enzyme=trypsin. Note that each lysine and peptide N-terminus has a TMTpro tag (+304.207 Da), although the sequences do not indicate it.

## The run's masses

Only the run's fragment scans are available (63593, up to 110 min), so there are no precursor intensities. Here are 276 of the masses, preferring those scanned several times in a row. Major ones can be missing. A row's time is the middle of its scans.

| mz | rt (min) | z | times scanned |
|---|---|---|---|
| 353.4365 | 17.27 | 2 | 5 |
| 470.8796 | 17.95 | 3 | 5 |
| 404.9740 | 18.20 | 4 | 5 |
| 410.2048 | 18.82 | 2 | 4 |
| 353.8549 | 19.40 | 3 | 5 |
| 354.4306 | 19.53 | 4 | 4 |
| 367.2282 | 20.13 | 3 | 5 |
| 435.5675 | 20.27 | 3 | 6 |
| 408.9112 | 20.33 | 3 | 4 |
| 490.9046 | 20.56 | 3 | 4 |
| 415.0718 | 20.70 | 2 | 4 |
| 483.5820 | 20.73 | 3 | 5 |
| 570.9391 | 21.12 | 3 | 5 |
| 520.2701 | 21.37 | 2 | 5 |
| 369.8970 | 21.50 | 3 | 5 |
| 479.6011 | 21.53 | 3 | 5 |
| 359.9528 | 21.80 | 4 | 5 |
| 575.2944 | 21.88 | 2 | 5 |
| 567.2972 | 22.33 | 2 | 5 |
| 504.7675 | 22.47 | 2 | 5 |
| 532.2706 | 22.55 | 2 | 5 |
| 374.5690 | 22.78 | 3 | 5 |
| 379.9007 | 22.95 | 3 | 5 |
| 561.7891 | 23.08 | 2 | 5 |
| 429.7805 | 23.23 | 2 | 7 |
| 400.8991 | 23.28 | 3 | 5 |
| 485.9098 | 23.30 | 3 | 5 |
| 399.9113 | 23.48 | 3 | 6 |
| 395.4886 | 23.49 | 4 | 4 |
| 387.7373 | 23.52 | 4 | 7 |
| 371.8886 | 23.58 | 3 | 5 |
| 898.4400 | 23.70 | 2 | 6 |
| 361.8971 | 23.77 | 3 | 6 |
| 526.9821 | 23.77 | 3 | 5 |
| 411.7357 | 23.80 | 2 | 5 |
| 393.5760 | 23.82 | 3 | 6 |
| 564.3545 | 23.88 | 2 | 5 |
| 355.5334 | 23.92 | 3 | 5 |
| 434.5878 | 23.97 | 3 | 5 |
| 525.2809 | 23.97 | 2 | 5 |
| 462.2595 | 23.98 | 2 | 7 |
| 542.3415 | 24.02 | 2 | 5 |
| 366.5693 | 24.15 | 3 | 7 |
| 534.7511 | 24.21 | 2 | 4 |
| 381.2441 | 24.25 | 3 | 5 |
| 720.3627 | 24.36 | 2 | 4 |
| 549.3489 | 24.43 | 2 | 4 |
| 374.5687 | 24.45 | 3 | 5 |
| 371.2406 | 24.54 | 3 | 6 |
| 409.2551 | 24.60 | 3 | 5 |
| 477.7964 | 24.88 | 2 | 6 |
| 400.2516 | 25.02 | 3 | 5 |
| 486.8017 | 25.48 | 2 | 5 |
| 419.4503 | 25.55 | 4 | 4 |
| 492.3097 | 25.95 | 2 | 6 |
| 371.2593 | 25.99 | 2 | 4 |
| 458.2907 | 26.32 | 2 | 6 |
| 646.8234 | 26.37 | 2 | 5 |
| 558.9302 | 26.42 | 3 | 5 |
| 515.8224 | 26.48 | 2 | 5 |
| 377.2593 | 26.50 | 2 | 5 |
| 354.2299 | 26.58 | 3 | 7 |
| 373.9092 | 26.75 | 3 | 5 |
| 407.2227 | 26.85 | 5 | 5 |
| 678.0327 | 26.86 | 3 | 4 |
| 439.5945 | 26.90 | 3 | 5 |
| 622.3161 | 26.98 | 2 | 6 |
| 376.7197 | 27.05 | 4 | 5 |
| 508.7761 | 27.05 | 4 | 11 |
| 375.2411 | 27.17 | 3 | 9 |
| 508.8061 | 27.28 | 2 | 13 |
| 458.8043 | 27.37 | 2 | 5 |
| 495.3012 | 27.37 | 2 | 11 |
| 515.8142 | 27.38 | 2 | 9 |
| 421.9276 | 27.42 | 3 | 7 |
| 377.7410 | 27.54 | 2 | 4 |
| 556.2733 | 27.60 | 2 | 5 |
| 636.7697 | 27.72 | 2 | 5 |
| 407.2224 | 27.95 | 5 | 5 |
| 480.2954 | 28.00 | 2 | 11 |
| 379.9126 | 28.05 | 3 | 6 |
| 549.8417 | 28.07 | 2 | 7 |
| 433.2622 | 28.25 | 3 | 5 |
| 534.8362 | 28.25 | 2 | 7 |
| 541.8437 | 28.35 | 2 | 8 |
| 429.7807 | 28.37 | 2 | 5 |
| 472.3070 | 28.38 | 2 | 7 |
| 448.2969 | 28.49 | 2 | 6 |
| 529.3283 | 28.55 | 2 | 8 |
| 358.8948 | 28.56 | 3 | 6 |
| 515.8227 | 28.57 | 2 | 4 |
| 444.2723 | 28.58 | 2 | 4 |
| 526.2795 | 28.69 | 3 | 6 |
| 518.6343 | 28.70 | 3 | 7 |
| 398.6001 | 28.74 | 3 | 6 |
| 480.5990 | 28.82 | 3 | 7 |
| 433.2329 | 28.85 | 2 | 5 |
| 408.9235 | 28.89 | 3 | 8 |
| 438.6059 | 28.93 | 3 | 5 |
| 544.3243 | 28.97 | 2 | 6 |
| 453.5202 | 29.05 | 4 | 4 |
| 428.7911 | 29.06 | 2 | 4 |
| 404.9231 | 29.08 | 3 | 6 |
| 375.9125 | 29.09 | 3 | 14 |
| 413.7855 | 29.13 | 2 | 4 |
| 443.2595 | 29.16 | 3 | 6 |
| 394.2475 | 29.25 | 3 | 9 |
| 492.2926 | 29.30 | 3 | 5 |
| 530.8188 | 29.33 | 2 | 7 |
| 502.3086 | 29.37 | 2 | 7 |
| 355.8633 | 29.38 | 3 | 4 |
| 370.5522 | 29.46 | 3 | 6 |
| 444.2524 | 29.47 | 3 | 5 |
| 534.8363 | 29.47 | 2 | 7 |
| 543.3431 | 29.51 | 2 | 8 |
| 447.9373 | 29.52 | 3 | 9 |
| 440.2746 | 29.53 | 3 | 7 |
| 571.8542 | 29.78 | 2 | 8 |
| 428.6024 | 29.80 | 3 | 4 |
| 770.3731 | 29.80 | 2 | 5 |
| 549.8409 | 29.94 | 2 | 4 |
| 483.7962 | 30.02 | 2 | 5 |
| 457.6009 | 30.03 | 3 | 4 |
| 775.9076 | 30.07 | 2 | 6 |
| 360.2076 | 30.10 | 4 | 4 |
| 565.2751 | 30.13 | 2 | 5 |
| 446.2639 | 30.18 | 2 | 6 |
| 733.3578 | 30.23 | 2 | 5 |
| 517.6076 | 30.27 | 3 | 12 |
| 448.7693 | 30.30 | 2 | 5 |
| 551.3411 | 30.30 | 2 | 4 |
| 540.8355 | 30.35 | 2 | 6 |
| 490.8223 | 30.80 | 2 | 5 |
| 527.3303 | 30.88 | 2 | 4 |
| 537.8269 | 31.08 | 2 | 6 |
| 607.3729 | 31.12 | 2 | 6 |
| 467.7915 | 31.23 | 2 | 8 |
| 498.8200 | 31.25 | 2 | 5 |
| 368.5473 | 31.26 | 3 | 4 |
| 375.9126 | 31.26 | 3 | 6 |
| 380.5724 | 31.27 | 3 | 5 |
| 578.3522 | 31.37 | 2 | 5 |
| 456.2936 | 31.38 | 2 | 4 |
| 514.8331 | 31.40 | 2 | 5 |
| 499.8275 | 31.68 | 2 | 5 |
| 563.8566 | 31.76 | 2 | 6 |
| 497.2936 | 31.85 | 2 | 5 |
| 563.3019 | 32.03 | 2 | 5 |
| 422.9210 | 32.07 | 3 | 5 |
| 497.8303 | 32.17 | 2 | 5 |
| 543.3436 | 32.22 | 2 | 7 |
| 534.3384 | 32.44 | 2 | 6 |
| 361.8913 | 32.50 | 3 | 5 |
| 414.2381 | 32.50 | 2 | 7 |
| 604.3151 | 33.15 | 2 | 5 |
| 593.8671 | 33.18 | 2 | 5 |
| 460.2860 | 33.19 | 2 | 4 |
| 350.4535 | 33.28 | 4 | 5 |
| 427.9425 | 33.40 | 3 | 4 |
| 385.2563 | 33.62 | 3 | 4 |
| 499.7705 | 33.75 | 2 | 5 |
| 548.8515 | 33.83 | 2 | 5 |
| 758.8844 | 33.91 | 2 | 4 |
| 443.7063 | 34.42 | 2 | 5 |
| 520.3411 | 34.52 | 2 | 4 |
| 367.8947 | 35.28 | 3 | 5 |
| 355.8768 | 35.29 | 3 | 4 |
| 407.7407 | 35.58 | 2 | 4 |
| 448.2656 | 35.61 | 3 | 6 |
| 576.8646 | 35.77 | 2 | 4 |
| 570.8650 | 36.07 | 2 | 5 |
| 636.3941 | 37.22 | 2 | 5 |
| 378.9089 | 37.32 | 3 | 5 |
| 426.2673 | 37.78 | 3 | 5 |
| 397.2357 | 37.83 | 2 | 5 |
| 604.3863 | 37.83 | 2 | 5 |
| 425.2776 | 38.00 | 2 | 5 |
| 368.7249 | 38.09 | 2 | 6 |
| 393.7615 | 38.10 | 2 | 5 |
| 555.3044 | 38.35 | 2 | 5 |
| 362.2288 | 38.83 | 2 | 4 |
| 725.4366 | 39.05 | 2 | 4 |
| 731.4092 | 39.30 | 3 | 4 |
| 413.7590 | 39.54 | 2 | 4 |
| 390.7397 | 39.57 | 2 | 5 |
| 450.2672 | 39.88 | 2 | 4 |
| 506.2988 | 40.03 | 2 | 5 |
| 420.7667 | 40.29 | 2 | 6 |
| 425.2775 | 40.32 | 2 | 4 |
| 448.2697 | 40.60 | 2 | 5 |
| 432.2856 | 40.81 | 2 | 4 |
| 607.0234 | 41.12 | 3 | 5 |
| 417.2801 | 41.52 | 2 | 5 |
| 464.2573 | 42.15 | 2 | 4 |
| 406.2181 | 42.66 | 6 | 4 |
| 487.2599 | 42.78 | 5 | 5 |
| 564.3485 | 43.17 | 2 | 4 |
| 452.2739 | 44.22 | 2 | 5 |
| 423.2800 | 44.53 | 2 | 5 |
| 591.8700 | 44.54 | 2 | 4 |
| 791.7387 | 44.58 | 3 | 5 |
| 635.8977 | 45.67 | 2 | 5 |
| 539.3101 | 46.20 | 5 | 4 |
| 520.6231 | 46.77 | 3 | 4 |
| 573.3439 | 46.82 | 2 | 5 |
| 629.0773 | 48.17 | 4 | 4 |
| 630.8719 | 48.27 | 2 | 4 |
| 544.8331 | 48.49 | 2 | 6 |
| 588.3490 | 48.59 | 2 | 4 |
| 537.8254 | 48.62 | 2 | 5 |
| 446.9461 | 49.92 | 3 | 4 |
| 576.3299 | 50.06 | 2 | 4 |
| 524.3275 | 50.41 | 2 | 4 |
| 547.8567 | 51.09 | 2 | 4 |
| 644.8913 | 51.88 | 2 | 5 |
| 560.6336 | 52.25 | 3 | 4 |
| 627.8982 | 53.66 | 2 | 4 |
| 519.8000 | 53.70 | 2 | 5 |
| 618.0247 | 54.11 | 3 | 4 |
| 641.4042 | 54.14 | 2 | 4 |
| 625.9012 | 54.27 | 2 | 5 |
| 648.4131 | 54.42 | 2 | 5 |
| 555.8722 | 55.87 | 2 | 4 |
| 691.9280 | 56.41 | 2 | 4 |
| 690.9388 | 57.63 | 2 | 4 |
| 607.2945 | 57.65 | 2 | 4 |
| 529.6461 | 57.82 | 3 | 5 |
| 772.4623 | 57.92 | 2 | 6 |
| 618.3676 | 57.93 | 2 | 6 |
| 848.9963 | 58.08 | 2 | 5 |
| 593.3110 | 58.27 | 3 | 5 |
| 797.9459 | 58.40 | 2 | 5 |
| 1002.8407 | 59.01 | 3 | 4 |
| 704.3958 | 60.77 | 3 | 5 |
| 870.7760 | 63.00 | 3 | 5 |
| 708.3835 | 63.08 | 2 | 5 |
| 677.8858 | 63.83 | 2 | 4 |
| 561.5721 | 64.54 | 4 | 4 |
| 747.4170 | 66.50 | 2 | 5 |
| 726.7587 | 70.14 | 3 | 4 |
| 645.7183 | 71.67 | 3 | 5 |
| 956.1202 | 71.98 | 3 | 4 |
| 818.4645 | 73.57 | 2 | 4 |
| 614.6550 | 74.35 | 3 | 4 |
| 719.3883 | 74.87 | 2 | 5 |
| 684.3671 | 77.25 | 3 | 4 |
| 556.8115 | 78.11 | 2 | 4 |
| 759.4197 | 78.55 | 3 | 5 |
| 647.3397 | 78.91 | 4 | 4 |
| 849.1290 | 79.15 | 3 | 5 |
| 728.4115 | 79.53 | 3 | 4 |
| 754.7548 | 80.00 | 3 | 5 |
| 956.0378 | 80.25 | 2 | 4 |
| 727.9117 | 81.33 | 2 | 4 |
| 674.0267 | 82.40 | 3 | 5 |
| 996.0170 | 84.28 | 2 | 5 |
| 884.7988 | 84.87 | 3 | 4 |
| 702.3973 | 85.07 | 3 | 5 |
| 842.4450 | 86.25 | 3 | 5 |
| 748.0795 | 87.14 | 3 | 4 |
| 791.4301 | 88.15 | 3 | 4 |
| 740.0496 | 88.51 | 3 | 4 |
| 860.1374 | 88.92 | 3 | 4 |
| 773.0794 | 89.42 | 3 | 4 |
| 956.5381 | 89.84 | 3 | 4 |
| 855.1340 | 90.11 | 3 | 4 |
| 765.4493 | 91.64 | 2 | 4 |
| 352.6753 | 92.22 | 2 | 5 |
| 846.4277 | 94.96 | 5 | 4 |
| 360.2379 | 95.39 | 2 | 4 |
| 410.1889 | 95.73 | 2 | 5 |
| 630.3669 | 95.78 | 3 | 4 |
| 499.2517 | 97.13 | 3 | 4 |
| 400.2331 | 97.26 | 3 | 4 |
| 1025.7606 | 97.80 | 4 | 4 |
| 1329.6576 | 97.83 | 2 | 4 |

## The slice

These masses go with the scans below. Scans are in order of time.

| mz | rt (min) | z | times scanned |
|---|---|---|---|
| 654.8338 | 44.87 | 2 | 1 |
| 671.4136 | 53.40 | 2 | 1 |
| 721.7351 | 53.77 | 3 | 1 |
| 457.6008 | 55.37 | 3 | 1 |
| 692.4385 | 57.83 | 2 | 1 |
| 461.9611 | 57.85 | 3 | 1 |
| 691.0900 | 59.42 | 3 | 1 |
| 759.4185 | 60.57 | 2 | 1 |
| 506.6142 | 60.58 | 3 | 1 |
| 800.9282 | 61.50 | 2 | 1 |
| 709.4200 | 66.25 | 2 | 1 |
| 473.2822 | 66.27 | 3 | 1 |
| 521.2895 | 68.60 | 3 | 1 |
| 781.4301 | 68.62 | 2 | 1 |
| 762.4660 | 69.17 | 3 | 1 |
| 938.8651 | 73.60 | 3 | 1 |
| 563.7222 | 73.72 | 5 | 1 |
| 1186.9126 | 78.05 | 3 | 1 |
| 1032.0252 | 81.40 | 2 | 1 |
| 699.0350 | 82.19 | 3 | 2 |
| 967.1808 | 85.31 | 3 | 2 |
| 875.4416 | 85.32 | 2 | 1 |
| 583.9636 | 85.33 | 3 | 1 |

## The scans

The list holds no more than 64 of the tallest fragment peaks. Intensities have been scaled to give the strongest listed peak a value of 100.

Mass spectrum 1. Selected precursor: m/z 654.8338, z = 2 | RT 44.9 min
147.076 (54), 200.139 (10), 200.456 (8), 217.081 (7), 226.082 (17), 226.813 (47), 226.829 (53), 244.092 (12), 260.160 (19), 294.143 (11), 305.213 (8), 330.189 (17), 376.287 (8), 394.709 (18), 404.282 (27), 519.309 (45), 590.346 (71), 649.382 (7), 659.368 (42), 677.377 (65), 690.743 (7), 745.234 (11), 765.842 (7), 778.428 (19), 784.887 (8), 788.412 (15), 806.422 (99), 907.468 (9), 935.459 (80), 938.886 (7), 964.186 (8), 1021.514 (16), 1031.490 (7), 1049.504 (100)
Call: VDASEENIQ
Confidence in the match: 99%
Also possible: none
Assigned peaks:
- 1049.504: b7
- 806.422: b5
- 935.459: b6
- 590.346: b3
- 677.377: b4
- 147.076: y1
- 519.309: b2
- 659.368: b4-H2O
- 404.282: b1
- 260.160: y2
- 778.428: a5
- 226.082: EN-H2O internal
- 1021.514: a7
- 788.412: b5-H2O
- 244.092: EN internal
- 907.468: a6
- 376.287: a1
- 305.213: tag ion
- 649.382: a4
- 217.081: SE internal
- 1031.490: b7-H2O

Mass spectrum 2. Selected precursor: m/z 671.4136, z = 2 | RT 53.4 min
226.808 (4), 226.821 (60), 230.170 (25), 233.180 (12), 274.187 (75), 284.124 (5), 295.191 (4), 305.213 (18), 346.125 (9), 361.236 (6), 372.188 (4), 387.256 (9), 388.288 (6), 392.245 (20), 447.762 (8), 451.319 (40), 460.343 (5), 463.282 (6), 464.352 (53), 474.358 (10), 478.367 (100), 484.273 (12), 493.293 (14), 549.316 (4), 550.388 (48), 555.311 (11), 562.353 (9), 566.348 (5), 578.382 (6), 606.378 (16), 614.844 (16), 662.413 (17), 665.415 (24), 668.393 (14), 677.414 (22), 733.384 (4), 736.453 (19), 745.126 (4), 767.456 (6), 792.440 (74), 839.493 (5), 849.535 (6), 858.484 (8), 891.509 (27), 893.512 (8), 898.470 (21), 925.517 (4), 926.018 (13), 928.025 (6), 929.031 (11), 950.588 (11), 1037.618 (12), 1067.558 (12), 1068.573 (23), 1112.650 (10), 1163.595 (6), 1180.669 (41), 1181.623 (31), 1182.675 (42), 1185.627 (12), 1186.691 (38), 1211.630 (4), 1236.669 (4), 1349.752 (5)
Call: STLADVK
Confidence in the match: 99%
Also possible: none
Assigned peaks:
- 792.440: b5
- 550.388: y2
- 451.319: y1
- 891.509: b6
- 665.415: y3
- 677.414: b4
- 392.245: b1
- 736.453: y4
- 305.213: tag ion
- 662.413: precursor-H2O++
- 606.378: b3
- 493.293: b2
- 950.588: y6
- 578.382: a3
- 849.535: y5

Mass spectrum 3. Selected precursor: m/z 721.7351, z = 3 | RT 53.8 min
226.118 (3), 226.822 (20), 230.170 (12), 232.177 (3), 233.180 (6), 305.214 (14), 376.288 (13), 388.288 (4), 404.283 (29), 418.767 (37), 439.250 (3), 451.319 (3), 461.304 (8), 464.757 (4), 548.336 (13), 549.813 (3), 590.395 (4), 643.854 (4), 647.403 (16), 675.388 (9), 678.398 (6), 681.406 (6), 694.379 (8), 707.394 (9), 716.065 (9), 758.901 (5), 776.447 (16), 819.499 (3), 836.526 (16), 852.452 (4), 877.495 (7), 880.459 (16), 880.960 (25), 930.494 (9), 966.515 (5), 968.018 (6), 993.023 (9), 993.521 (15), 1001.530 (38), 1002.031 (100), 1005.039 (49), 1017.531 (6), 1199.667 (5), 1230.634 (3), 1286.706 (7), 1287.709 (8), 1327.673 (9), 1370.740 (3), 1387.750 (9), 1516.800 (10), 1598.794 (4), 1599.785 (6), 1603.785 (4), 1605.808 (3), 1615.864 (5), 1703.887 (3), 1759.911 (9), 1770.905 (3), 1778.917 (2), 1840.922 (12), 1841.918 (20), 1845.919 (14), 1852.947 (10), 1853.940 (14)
Call: VGSVETSTFDTQKR
Confidence in the match: 99%
Also possible: none
Assigned peaks:
- 418.767: y4++
- 404.283: b1
- 880.960: y13++ isotope
- 880.459: y13++
- 836.526: y4
- 647.403: b4
- 776.447: b5
- 305.214: tag ion
- 548.336: b3
- 376.288: a1
- 1516.800: y10
- 1759.911: y13
- 1327.673: b10
- 1387.750: y9
- 716.065: precursor-NH3+++
- 694.379: y9++
- 461.304: b2
- 1287.709: y8 isotope
- 877.495: b6
- 1286.706: y8
- 1199.667: y7
- 758.901: y10++
- 1615.864: y11
- 590.395: y2-NH3
- 643.854: y8++
- 549.813: y6++
- 819.499: y4-NH3

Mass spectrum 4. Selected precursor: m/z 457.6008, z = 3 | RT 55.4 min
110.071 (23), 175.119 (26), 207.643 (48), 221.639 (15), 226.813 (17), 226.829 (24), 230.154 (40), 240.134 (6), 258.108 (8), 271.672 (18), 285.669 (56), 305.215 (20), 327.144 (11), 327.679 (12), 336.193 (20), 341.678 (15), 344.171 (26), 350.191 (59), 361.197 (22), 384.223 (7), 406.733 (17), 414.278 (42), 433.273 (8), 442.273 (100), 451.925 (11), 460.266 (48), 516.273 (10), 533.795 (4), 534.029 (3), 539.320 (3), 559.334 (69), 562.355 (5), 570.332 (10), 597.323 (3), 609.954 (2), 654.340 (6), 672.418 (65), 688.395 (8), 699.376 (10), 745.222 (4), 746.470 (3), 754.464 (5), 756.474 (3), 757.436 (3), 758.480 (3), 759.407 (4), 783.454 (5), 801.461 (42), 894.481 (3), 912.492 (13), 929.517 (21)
Call: HQELVVWR
Confidence in the match: 99%
Also possible: none
Assigned peaks:
- 442.273: b1
- 559.334: y4
- 672.418: y5
- 350.191: b3++
- 285.669: b2++
- 460.266: y3
- 801.461: y6
- 414.278: a1
- 344.171: y2-NH3
- 175.119: y1
- 110.071: H immonium
- 361.197: y2
- 929.517: y7
- 305.215: tag ion
- 406.733: b4++
- 221.639: b1++
- 341.678: b3-NH3++
- 912.492: y7-NH3
- 451.925: precursor-NH3+++
- 699.376: b3
- 570.332: b2
- 258.108: QE internal
- 783.454: y6-H2O

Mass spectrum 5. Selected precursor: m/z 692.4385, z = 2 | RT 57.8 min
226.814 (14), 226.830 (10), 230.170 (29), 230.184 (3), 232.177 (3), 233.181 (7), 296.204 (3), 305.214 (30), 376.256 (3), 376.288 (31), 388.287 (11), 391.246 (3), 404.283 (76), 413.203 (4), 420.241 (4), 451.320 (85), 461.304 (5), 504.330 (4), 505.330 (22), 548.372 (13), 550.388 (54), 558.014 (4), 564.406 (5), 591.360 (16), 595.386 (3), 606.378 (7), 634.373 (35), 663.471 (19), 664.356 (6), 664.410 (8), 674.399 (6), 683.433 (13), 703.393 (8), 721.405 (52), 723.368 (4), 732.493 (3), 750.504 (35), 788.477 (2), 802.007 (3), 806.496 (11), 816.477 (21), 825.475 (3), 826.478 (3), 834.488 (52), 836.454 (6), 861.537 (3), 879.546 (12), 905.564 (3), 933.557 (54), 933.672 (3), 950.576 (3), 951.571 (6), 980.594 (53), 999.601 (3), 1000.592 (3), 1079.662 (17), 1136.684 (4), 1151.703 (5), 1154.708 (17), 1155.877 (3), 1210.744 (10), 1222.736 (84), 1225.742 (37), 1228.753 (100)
Call: VTESIVK
Confidence in the match: 99%
Also possible: none
Assigned peaks:
- 451.320: y1
- 404.283: b1
- 550.388: y2
- 933.557: b6
- 980.594: y6
- 834.488: b5
- 721.405: b4
- 750.504: y4
- 634.373: b3
- 376.288: a1
- 305.214: tag ion
- 505.330: b2
- 816.477: b5-H2O
- 663.471: y3
- 683.433: precursor-H2O++
- 879.546: y5
- 806.496: a5
- 703.393: b4-H2O
- 606.378: a3
- 905.564: a6
- 861.537: y5-H2O
- 732.493: y4-H2O

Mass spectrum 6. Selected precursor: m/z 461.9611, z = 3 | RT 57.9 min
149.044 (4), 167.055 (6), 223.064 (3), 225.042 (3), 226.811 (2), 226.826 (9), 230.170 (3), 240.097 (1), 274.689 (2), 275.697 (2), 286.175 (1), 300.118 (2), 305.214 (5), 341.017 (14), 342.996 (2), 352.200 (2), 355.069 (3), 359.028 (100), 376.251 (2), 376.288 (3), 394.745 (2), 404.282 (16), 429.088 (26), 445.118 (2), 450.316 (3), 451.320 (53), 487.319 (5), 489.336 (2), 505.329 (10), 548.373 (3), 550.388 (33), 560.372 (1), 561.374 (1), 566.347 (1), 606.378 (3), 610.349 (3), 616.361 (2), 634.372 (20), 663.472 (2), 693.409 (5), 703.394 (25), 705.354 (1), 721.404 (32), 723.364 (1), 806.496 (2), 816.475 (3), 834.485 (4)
The same neutral mass as scan 5, at another charge and at about the same time. Shared peaks include that scan's b1, b2, b3, b4, b5, y1, y2 and y3.
Call: VTESIVK
Confidence in the match: 99%
Also possible: none
Assigned peaks:
- 451.320: y1
- 550.388: y2
- 721.404: b4
- 703.394: b4-H2O
- 634.372: b3
- 404.282: b1
- 505.329: b2
- 305.214: tag ion
- 693.409: a4
- 487.319: b2-H2O
- 834.485: b5
- 816.475: b5-H2O
- 376.288: a1
- 606.378: a3
- 275.697: y2++
- 806.496: a5
- 663.472: y3
- 616.361: b3-H2O

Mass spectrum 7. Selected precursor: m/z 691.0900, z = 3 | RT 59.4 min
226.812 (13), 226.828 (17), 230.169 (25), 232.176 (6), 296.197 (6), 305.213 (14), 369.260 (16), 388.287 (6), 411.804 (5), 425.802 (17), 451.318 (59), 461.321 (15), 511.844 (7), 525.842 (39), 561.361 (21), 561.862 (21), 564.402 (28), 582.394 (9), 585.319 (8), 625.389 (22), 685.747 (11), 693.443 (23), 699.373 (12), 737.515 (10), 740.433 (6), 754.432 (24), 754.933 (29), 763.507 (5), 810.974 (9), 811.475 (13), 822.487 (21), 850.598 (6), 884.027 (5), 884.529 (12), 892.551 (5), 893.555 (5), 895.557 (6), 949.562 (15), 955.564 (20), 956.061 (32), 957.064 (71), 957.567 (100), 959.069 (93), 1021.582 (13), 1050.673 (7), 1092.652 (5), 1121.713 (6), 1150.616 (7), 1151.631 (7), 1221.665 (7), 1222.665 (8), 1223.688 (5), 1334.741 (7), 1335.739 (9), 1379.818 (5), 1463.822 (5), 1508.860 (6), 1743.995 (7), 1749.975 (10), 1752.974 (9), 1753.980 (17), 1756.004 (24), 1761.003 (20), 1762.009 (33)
Call: KLAEAQEELK
Confidence in the match: 99%
Also possible: none
Assigned peaks:
- 451.318: y1
- 525.842: b4++
- 754.933: b8++ isotope
- 564.402: y2
- 754.432: b8++
- 693.443: y3
- 625.389: b6++
- 822.487: y4
- 561.862: b5++ isotope
- 561.361: b5++
- 425.802: b2++
- 369.260: b1++
- 461.321: b3++
- 305.213: tag ion
- 811.475: b9++ isotope
- 1021.582: y6
- 737.515: b1
- 1335.739: y9 isotope
- 810.974: b9++
- 1222.665: y8 isotope
- 1221.665: y8
- 1050.673: b4
- 1334.741: y9
- 1150.616: y7
- 850.598: b2
- 1121.713: b5

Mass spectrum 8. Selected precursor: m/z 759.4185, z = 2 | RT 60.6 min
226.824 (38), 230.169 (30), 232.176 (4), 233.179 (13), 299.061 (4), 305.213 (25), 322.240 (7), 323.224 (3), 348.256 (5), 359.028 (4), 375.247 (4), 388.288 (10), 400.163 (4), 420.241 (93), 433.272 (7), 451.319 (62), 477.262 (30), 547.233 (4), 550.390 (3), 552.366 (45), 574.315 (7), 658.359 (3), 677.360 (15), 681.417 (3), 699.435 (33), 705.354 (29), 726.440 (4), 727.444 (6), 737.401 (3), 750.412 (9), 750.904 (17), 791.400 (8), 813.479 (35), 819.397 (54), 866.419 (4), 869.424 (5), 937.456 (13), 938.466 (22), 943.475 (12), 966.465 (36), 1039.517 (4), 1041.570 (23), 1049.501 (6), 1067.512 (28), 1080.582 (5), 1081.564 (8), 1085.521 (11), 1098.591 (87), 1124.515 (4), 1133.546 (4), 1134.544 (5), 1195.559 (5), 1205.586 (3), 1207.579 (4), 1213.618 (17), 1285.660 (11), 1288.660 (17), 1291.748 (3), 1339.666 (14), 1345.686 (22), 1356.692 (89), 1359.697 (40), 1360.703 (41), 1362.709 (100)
Call: DGPMNFTK
Confidence in the match: 99%
Also possible: none
Assigned peaks:
- 420.241: b1
- 1098.591: y7
- 451.319: y1
- 819.397: b5
- 552.366: y2
- 966.465: b6
- 813.479: y4
- 699.435: y3
- 477.262: b2
- 705.354: b4
- 1067.512: b7
- 305.213: tag ion
- 1041.570: y6
- 938.466: a6
- 750.904: precursor-NH3++
- 677.360: a4
- 750.412: precursor-H2O++
- 1081.564: y7-NH3
- 791.400: a5
- 574.315: b3
- 1049.501: b7-H2O
- 1080.582: y7-H2O
- 1039.517: a7
- 400.163: GPMN internal

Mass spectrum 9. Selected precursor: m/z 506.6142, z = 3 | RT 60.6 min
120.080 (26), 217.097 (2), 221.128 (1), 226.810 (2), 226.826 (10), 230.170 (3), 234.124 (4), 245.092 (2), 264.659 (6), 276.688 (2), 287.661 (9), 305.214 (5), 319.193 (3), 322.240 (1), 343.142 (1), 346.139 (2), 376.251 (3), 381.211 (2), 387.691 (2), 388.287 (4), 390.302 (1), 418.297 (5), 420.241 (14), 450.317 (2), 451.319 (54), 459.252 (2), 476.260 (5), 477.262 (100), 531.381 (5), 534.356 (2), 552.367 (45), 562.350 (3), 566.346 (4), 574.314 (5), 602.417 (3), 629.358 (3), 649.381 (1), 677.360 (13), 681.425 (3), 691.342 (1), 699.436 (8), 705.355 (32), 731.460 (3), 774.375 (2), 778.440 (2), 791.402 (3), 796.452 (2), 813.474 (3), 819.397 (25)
Same neutral mass as scan 8, in a different charge state and at about the same time. The peaks in common include scan 8's b2, b3, b4, b5, y1, y2, y3 and y4.
Call: DGPMNFTK
Confidence in the match: 99%
Also possible: none
Assigned peaks:
- 477.262: b2
- 451.319: y1
- 552.367: y2
- 705.355: b4
- 120.080: F immonium
- 819.397: b5
- 420.241: b1
- 677.360: a4
- 699.436: y3
- 305.214: tag ion
- 574.314: b3
- 791.402: a5
- 813.474: y4
- 681.425: y3-H2O
- 459.252: b2-H2O
- 796.452: y4-NH3
- 534.356: y2-H2O
- 276.688: y2++
- 343.142: PMN internal

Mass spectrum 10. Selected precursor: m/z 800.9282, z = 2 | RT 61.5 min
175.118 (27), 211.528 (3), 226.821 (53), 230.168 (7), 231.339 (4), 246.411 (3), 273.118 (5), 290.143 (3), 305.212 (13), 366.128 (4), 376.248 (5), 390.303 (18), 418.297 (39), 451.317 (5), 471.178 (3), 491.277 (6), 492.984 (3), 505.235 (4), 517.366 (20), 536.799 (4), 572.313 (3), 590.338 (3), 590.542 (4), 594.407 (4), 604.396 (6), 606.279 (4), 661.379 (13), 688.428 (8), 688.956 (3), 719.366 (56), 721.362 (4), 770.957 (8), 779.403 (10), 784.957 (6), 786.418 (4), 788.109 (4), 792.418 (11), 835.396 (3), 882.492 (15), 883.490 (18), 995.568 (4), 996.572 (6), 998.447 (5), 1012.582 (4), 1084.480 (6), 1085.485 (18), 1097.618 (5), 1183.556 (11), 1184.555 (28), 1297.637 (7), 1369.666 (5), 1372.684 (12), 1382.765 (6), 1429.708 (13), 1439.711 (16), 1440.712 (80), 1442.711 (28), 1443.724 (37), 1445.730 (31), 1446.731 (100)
Call: IVSYDLTSQDR
Confidence in the match: 99%
Also possible: none
Assigned peaks:
- 719.366: y6
- 418.297: b1
- 175.118: y1
- 517.366: b2
- 390.303: a1
- 882.492: b5
- 305.212: tag ion
- 792.418: precursor-NH3++
- 1183.556: y10
- 604.396: b3
- 1084.480: y9
- 273.118: y2-NH3
- 505.235: y4
- 366.128: SYD internal
- 995.568: b6
- 606.279: y5
- 290.143: y2

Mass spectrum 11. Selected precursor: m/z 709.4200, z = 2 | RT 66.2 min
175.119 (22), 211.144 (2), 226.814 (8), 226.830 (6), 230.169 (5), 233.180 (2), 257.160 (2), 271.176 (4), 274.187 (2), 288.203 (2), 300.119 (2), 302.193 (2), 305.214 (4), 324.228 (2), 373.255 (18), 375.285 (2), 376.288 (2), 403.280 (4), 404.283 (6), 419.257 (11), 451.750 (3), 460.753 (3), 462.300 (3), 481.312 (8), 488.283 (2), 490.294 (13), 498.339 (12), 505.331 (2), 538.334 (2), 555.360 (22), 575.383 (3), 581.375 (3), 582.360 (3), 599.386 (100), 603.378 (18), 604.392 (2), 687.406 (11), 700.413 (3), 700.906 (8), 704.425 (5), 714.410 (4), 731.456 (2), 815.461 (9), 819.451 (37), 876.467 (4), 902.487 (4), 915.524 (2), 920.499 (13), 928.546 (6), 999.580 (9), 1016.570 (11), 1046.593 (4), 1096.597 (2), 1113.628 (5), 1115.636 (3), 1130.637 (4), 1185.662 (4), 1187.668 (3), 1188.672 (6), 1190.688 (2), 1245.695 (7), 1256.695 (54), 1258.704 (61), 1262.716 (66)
Call: NAITDTPLLR
Confidence in the match: 99%
Also possible: none
Assigned peaks:
- 599.386: y5
- 819.451: b5
- 175.119: y1
- 603.378: b3
- 490.294: b2
- 920.499: b6
- 498.339: y4
- 419.257: b1
- 999.580: y9
- 815.461: y7
- 700.906: precursor-NH3++
- 481.312: y4-NH3
- 928.546: y8
- 704.425: b4
- 714.410: y6
- 1130.637: b8
- 902.487: b6-H2O
- 305.214: tag ion
- 271.176: y2-NH3
- 700.413: precursor-H2O++
- 462.300: a2
- 582.360: y5-NH3
- 575.383: a3
- 581.375: y5-H2O
- 211.144: PL internal
- 324.228: PLL internal
- 288.203: y2

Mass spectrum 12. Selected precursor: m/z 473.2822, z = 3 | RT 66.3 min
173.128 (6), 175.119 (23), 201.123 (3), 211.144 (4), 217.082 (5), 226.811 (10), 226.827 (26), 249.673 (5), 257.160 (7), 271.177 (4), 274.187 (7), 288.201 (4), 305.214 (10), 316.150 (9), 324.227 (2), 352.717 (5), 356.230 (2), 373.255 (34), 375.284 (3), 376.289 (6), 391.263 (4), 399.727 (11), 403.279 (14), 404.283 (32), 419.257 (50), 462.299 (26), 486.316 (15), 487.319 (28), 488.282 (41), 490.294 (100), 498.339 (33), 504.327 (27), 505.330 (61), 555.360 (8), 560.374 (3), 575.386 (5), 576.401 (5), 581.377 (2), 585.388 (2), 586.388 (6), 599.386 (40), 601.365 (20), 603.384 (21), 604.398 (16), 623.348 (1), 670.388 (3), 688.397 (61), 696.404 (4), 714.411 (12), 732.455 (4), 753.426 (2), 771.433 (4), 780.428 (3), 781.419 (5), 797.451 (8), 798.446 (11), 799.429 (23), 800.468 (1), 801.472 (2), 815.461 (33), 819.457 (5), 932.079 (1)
The same neutral mass as scan 11, in a different charge state and at about the same time. Recurring here: scan 11's b2, b5, y1, y2, y4, y5, y6 and y7.
Call: NAITDTPLLR
Confidence in the match: 99%
Also possible: none
Assigned peaks:
- 490.294: b2
- 419.257: b1
- 599.386: y5
- 498.339: y4
- 815.461: y7
- 462.299: a2
- 175.119: y1
- 714.411: y6
- 305.214: tag ion
- 797.451: y7-H2O
- 575.386: a3
- 249.673: y4++
- 217.082: TD internal
- 819.457: b5
- 288.201: y2
- 211.144: PL internal
- 696.404: y6-H2O
- 271.177: y2-NH3
- 391.263: a1
- 324.227: PLL internal
- 581.377: y5-H2O
Likely also present: VTVQSLDVVR (3+), giving y2 274.187, y3 373.255, y4 488.282, b2 505.330, y5 601.365, b3 604.398, y6 688.397, b4 732.455

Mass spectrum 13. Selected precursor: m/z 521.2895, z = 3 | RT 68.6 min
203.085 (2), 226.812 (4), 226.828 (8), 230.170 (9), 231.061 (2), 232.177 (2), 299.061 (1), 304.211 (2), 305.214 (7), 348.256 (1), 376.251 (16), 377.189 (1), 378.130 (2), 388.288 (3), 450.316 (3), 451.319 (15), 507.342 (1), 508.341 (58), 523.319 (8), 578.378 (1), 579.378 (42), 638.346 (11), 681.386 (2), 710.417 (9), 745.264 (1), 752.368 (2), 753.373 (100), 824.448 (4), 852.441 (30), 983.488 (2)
Call: AFDDVMAGK
Confidence in the match: 99%
Also possible: none
Assigned peaks:
- 753.373: b4
- 508.341: y2
- 579.378: y3
- 852.441: b5
- 376.251: b1
- 451.319: y1
- 638.346: b3
- 710.417: y4
- 523.319: b2
- 305.214: tag ion
- 824.448: a5
- 378.130: FDD internal
- 203.085: MA internal
- 983.488: b6
- 231.061: DD internal
- 348.256: a1

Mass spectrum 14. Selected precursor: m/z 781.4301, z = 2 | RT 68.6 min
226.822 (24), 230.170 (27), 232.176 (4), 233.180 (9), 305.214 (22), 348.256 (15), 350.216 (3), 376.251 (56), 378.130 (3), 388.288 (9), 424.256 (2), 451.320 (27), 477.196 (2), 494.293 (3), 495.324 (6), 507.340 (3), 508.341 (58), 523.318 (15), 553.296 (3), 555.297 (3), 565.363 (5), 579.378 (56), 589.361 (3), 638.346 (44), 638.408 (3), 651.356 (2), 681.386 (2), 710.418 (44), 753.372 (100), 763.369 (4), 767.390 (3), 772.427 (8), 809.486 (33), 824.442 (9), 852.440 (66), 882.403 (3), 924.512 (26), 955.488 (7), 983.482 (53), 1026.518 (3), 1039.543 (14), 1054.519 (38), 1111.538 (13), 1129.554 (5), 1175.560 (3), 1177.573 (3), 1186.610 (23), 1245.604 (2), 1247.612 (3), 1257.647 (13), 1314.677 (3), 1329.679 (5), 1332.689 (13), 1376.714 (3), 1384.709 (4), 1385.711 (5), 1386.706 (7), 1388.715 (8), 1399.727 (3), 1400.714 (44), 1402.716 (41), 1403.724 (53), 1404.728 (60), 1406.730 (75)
The same neutral mass as scan 13, in a different charge state and at about the same time. The peaks in common include scan 13's b3, b4, b5, b6, y1, y2, y3 and y4.
Call: AFDDVMAGK
Confidence in the match: 99%
Also possible: none
Assigned peaks:
- 753.372: b4
- 852.440: b5
- 508.341: y2
- 579.378: y3
- 376.251: b1
- 983.482: b6
- 710.418: y4
- 638.346: b3
- 1054.519: b7
- 809.486: y5
- 451.320: y1
- 924.512: y6
- 1186.610: y8
- 305.214: tag ion
- 348.256: a1
- 523.318: b2
- 1039.543: y7
- 1111.538: b8
- 824.442: a5
- 772.427: precursor-H2O++
- 955.488: a6
- 495.324: a2
- 1026.518: a7
- 378.130: FDD internal
- 477.196: FDDV internal

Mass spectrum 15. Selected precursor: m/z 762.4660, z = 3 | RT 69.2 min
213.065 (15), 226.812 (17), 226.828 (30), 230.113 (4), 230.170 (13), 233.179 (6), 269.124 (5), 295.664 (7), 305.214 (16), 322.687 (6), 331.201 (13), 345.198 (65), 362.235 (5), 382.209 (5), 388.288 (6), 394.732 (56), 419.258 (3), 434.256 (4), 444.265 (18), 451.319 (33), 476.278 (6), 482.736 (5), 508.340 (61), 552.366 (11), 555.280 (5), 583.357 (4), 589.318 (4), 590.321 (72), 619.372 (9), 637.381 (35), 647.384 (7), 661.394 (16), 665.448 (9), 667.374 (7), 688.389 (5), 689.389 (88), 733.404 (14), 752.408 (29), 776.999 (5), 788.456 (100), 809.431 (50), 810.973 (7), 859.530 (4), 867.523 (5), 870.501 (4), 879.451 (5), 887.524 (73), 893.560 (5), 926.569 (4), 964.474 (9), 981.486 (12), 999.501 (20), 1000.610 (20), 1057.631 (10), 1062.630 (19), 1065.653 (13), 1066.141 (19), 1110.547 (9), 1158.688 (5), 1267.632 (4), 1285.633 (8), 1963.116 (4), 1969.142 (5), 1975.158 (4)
Call: EAIDKAGVEVLTK
Confidence in the match: 90%
Also possible: none
Assigned peaks:
- 451.319: y1
- 305.214: tag ion
- 733.404: b4
- 552.366: y2
- 665.448: y3
- 647.384: b7++
- 810.973: b10++
- 776.999: y9++
- 867.523: b11++
- 893.560: y5
- 583.357: b5++
- 926.569: y12++
- 434.256: b1

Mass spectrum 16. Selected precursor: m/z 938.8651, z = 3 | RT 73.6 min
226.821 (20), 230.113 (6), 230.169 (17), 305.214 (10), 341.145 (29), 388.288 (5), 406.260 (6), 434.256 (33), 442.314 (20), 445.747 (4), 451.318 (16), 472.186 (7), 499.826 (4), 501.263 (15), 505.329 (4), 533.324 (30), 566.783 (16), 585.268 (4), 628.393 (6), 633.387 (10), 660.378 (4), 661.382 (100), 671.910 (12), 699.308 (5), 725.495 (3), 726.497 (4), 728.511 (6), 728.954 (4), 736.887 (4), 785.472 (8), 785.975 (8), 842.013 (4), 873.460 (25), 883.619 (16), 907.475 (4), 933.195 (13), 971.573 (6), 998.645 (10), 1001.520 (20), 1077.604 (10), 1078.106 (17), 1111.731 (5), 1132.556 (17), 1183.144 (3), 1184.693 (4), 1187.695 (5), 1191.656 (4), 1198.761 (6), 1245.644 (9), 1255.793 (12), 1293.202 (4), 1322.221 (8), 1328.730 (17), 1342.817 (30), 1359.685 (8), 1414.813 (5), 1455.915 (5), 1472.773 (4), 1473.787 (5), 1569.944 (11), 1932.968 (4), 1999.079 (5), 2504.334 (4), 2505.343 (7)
Call: EVQPDQMINISGSLDKK
Confidence in the match: 99%
Also possible: none
Assigned peaks:
- 661.382: b3
- 434.256: b1
- 1342.817: y7
- 533.324: b2
- 341.145: QPD internal
- 873.460: b5
- 442.314: y2++
- 1001.520: b6
- 1078.106: y14++ isotope
- 1132.556: b7
- 451.318: y1
- 883.619: y2
- 933.195: precursor-NH3+++
- 1255.793: y6
- 671.910: y7++
- 1569.944: y9
- 633.387: a3
- 1077.604: y14++
- 998.645: y3
- 305.214: tag ion
- 1245.644: b8
- 785.975: y9++ isotope
- 785.472: y9++
- 1359.685: b9
- 472.186: PDQM internal
- 628.393: y6++
- 406.260: a1
- 1198.761: y5
- 971.573: y12++
- 1473.787: b10 isotope
- 699.308: PDQMIN internal
- 1111.731: y4
- 505.329: a2
- 585.268: PDQMI internal
- 499.826: y3++
- 842.013: y10++
- 1472.773: b10

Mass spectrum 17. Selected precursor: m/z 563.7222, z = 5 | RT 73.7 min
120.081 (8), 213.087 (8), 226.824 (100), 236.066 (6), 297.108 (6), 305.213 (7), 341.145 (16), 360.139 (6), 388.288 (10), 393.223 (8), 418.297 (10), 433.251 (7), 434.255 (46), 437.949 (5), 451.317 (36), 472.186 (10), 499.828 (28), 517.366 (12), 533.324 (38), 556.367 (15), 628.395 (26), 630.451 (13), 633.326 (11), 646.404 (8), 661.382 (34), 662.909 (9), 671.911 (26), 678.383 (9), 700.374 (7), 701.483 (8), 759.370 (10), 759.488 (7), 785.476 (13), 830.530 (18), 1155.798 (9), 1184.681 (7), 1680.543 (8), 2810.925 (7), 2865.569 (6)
The same neutral mass as scan 16, in a different charge state and at about the same time. Recurring here: scan 16's b1, b2, b3, y1, y3++, y6++, y7++ and y9++.
Call: EVQPDQMINISGSLDKK
Confidence in the match: 98%
Also possible: none
Assigned peaks:
- 434.255: b1
- 533.324: b2
- 451.317: y1
- 661.382: b3
- 499.828: y3++
- 671.911: y7++
- 628.395: y6++
- 341.145: QPD internal
- 556.367: y4++
- 785.476: y9++
- 472.186: PDQM internal
- 662.909: y7-H2O++
- 213.087: PD internal
- 305.213: tag ion

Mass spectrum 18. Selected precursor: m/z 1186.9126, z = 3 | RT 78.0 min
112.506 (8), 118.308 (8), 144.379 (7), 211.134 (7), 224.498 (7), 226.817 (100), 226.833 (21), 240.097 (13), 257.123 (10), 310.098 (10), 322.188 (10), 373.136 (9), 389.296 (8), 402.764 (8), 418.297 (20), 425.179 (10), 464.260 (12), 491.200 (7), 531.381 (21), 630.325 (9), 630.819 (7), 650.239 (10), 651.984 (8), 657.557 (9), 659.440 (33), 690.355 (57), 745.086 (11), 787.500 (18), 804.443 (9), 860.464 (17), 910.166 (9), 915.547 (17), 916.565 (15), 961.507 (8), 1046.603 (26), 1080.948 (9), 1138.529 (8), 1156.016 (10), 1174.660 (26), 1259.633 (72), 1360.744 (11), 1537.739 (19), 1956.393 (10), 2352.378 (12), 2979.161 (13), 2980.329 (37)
Call: LLQQQMQGQQQEDYGGYPNSTGLPEAAFR
Confidence in the match: 90%
Also possible: none
Assigned peaks:
- 1259.633: y12
- 690.355: y6
- 659.440: b3
- 1046.603: b6
- 1174.660: b7
- 531.381: b2
- 418.297: b1
- 787.500: b4
- 915.547: b5
- 860.464: y8
- 464.260: y4
- 322.188: y2
- 1156.016: y21-NH3++
- 257.123: QQ internal
- 630.325: y12++
- 373.136: QED internal
- 961.507: y9

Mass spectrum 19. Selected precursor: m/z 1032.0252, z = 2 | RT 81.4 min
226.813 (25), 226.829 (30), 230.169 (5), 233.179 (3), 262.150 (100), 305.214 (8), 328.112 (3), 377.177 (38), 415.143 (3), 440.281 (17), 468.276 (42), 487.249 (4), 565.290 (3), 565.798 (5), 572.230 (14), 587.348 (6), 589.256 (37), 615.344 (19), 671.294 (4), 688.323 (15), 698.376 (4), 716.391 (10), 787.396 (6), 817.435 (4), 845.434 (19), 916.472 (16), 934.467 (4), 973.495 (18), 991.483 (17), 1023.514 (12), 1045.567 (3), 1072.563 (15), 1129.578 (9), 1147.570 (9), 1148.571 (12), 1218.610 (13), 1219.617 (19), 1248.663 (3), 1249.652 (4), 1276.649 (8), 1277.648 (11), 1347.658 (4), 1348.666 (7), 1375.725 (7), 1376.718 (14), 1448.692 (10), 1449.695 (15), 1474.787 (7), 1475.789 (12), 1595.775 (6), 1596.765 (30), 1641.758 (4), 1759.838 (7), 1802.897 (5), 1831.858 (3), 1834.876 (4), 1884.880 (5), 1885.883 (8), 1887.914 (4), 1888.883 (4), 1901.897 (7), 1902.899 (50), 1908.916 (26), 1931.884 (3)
Call: YFTEAGVGFVVPDDSR
Confidence in the match: 99%
Also possible: none
Assigned peaks:
- 262.150: y2
- 468.276: b1
- 377.177: y3
- 589.256: y5
- 845.434: b4
- 615.344: b2
- 1219.617: y12 isotope
- 973.495: b6
- 440.281: a1
- 991.483: y9
- 916.472: b5
- 1449.695: y14 isotope
- 688.323: y6
- 1072.563: b7
- 572.230: y5-NH3
- 1218.610: y12
- 1023.514: precursor-NH3++
- 1148.571: y11 isotope
- 1475.789: b11 isotope
- 1277.648: b9 isotope
- 716.391: b3
- 1448.692: y14
- 1129.578: b8
- 1147.570: y11
- 305.214: tag ion
- 1276.649: b9
- 1474.787: b11
- 1348.666: y13 isotope
- 1375.725: b10
- 1595.775: y15
- 787.396: y7
- 587.348: a2
- 1347.658: y13
- 698.376: b3-H2O
- 817.435: a4
- 671.294: y6-NH3
- 934.467: y8
- 565.290: y11-H2O++
- 1248.663: a9
- 328.112: PDD internal
- 415.143: PDDS internal

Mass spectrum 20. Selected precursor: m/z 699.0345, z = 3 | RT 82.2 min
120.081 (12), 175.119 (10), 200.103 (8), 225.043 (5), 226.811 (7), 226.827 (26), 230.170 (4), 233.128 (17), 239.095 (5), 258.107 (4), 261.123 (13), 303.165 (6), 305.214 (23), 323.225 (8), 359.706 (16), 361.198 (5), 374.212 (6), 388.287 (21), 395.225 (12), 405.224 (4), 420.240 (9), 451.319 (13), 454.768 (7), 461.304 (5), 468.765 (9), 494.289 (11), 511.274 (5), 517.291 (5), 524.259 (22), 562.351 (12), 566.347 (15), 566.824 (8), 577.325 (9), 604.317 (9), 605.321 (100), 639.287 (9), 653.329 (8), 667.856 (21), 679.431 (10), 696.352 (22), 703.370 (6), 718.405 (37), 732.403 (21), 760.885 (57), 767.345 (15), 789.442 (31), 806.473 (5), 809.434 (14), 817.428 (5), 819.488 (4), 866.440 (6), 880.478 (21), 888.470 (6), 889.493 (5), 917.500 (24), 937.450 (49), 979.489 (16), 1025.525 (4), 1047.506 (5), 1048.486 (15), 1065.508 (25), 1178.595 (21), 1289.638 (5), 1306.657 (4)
Call: DGQLAQLQGLQDYWR
Confidence in the match: 99%
Also possible: none
Assigned peaks:
- 605.321: b3
- 937.450: y7
- 718.405: b4
- 789.442: b5
- 1065.508: y8
- 917.500: b6
- 305.214: tag ion
- 524.259: y3
- 1178.595: y9
- 767.345: y5
- 1048.486: y8-NH3
- 175.119: y1
- 577.325: a3
- 639.287: y4
- 420.240: b1
- 200.103: AQ internal
- 361.198: y2
- 1047.506: y8-H2O
- 1306.657: y10

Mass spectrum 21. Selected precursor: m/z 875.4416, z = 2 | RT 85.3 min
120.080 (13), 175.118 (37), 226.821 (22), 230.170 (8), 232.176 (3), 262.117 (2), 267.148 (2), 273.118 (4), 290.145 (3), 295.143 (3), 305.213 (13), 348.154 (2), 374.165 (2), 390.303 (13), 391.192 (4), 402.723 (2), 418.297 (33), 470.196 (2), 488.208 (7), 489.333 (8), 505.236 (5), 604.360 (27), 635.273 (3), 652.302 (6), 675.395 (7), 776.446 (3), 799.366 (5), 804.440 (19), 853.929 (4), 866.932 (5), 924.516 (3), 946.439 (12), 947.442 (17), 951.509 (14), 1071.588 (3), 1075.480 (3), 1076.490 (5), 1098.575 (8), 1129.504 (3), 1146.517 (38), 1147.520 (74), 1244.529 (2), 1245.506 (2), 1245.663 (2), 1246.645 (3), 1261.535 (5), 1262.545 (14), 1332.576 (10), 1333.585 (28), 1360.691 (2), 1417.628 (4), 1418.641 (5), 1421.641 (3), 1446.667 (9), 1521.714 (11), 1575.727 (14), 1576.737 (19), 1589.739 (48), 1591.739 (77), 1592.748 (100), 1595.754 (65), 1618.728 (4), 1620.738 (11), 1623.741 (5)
Call: LADAEFFFNTDR
Confidence in the match: 99%
Also possible: none
Assigned peaks:
- 1146.517: y9
- 175.118: y1
- 418.297: b1
- 604.360: b3
- 804.440: b5
- 951.509: b6
- 120.080: F immonium
- 390.303: a1
- 305.213: tag ion
- 946.439: y7
- 1332.576: y11
- 1098.575: b7
- 489.333: b2
- 488.208: y4-NH3
- 675.395: b4
- 652.302: y5
- 1261.535: y10
- 505.236: y4
- 799.366: y6
- 866.932: precursor-NH3++
- 273.118: y2-NH3
- 391.192: y3
- 1075.480: y8
- 776.446: a5
- 635.273: y5-NH3
- 290.145: y2
- 348.154: AEF internal
- 374.165: y3-NH3

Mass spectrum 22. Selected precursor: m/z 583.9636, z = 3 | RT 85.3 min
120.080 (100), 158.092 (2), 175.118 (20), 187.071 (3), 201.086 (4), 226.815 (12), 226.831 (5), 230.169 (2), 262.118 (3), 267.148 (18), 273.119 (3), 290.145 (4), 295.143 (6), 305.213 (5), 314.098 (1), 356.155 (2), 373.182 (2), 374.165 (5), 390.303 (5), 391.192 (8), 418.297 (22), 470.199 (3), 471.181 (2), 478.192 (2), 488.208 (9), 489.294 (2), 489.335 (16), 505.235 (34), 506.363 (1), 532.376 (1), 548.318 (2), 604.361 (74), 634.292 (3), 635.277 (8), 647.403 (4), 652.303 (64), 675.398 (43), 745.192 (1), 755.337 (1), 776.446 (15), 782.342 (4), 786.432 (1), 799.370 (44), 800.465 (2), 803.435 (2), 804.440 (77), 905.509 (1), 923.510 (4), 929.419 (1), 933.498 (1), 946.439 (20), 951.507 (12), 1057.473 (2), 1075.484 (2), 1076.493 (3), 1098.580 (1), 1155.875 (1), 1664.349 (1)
The same neutral mass as scan 21, in a different charge state and at about the same time. The peaks in common include scan 21's y1, y2, y3, y4, y5, y6, y7 and y8.
Call: LADAEFFFNTDR
Confidence in the match: 99%
Also possible: none
Assigned peaks:
- 120.080: F immonium
- 804.440: b5
- 604.361: b3
- 652.303: y5
- 799.370: y6
- 675.398: b4
- 505.235: y4
- 418.297: b1
- 946.439: y7
- 175.118: y1
- 267.148: FF-CO internal
- 489.335: b2
- 776.446: a5
- 951.507: b6
- 488.208: y4-NH3
- 635.277: y5-NH3
- 391.192: y3
- 295.143: FF internal
- 390.303: a1
- 305.213: tag ion
- 374.165: y3-NH3
- 923.510: a6
- 782.342: y6-NH3
- 290.145: y2
- 647.403: a4
- 201.086: AE internal
- 273.119: y2-NH3
- 262.118: FN internal
- 187.071: AD internal
- 634.292: y5-H2O
- 1076.493: y8 isotope
- 478.192: FNTD internal
- 1075.484: y8
- 1057.473: y8-H2O
- 158.092: y1-NH3
- 373.182: y3-H2O
- 786.432: b5-H2O
- 933.498: b6-H2O
- 929.419: y7-NH3
- 1098.580: b7

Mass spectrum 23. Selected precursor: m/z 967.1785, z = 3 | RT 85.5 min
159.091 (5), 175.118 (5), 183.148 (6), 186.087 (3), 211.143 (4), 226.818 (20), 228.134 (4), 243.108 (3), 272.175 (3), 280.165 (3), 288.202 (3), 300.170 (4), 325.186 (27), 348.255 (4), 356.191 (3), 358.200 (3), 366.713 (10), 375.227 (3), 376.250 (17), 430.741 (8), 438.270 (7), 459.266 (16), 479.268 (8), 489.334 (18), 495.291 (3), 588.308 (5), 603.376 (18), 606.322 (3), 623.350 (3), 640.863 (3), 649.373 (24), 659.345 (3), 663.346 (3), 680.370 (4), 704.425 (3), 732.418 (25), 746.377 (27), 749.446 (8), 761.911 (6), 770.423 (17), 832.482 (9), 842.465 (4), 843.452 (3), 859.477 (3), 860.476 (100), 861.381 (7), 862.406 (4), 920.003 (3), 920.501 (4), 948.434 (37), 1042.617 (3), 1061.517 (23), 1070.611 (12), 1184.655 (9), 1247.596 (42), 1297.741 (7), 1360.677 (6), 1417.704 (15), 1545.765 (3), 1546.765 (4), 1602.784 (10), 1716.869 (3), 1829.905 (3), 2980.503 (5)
Call: AINEQPLNLGQGIWLSDSAEGNLR
Confidence in the match: 99%
Also possible: none
Assigned peaks:
- 860.476: b5
- 1247.596: y11
- 948.434: y9
- 325.186: PLN internal
- 746.377: y7
- 732.418: b4
- 1061.517: y10
- 489.334: b2
- 603.376: b3
- 376.250: b1
- 459.266: y4
- 1417.704: y13
- 1070.611: b7
- 1602.784: y15
- 1184.655: b8
- 832.482: a5
- 438.270: PLNL internal
- 1297.741: b9
- 183.148: PL-CO internal
- 1360.677: y12
- 175.118: y1
- 159.091: W immonium
- 588.308: y5
- 211.143: PL internal
- 842.465: b5-H2O
- 228.134: IN internal
- 348.255: a1
- 1546.765: y14 isotope
- 300.170: IW internal
- 186.087: GQ internal
- 356.191: LGQG internal
- 659.345: y6
- 1042.617: a7
- 1545.765: y14
- 623.350: PLNLGQ internal
- 843.452: b5-NH3
- 704.425: a4
- 243.108: GQG internal
- 1829.905: y17
- 288.202: y2
- 495.291: PLNLG internal
- 272.175: IW-CO internal

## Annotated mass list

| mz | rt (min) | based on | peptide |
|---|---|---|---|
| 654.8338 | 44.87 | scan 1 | VDASEENIQ |
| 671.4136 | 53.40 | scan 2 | STLADVK |
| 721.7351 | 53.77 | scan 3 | VGSVETSTFDTQKR |
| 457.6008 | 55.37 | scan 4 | HQELVVWR |
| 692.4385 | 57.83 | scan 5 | VTESIVK |
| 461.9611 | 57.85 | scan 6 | VTESIVK |
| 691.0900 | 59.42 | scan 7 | KLAEAQEELK |
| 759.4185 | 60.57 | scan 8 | DGPMNFTK |
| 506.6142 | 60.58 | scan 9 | DGPMNFTK |
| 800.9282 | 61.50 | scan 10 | IVSYDLTSQDR |
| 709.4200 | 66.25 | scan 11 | NAITDTPLLR |
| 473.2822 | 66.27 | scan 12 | NAITDTPLLR |
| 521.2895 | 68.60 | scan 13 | AFDDVMAGK |
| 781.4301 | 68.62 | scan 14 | AFDDVMAGK |
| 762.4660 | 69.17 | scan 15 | EAIDKAGVEVLTK |
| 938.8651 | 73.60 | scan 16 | EVQPDQMINISGSLDKK |
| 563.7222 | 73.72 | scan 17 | EVQPDQMINISGSLDKK |
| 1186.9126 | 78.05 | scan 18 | LLQQQMQGQQQEDYGGYPNSTGLPEAAFR |
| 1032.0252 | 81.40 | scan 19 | YFTEAGVGFVVPDDSR |
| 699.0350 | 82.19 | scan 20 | DGQLAQLQGLQDYWR |
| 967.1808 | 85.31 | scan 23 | AINEQPLNLGQGIWLSDSAEGNLR |
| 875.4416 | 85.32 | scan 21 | LADAEFFFNTDR |
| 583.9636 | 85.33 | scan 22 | LADAEFFFNTDR |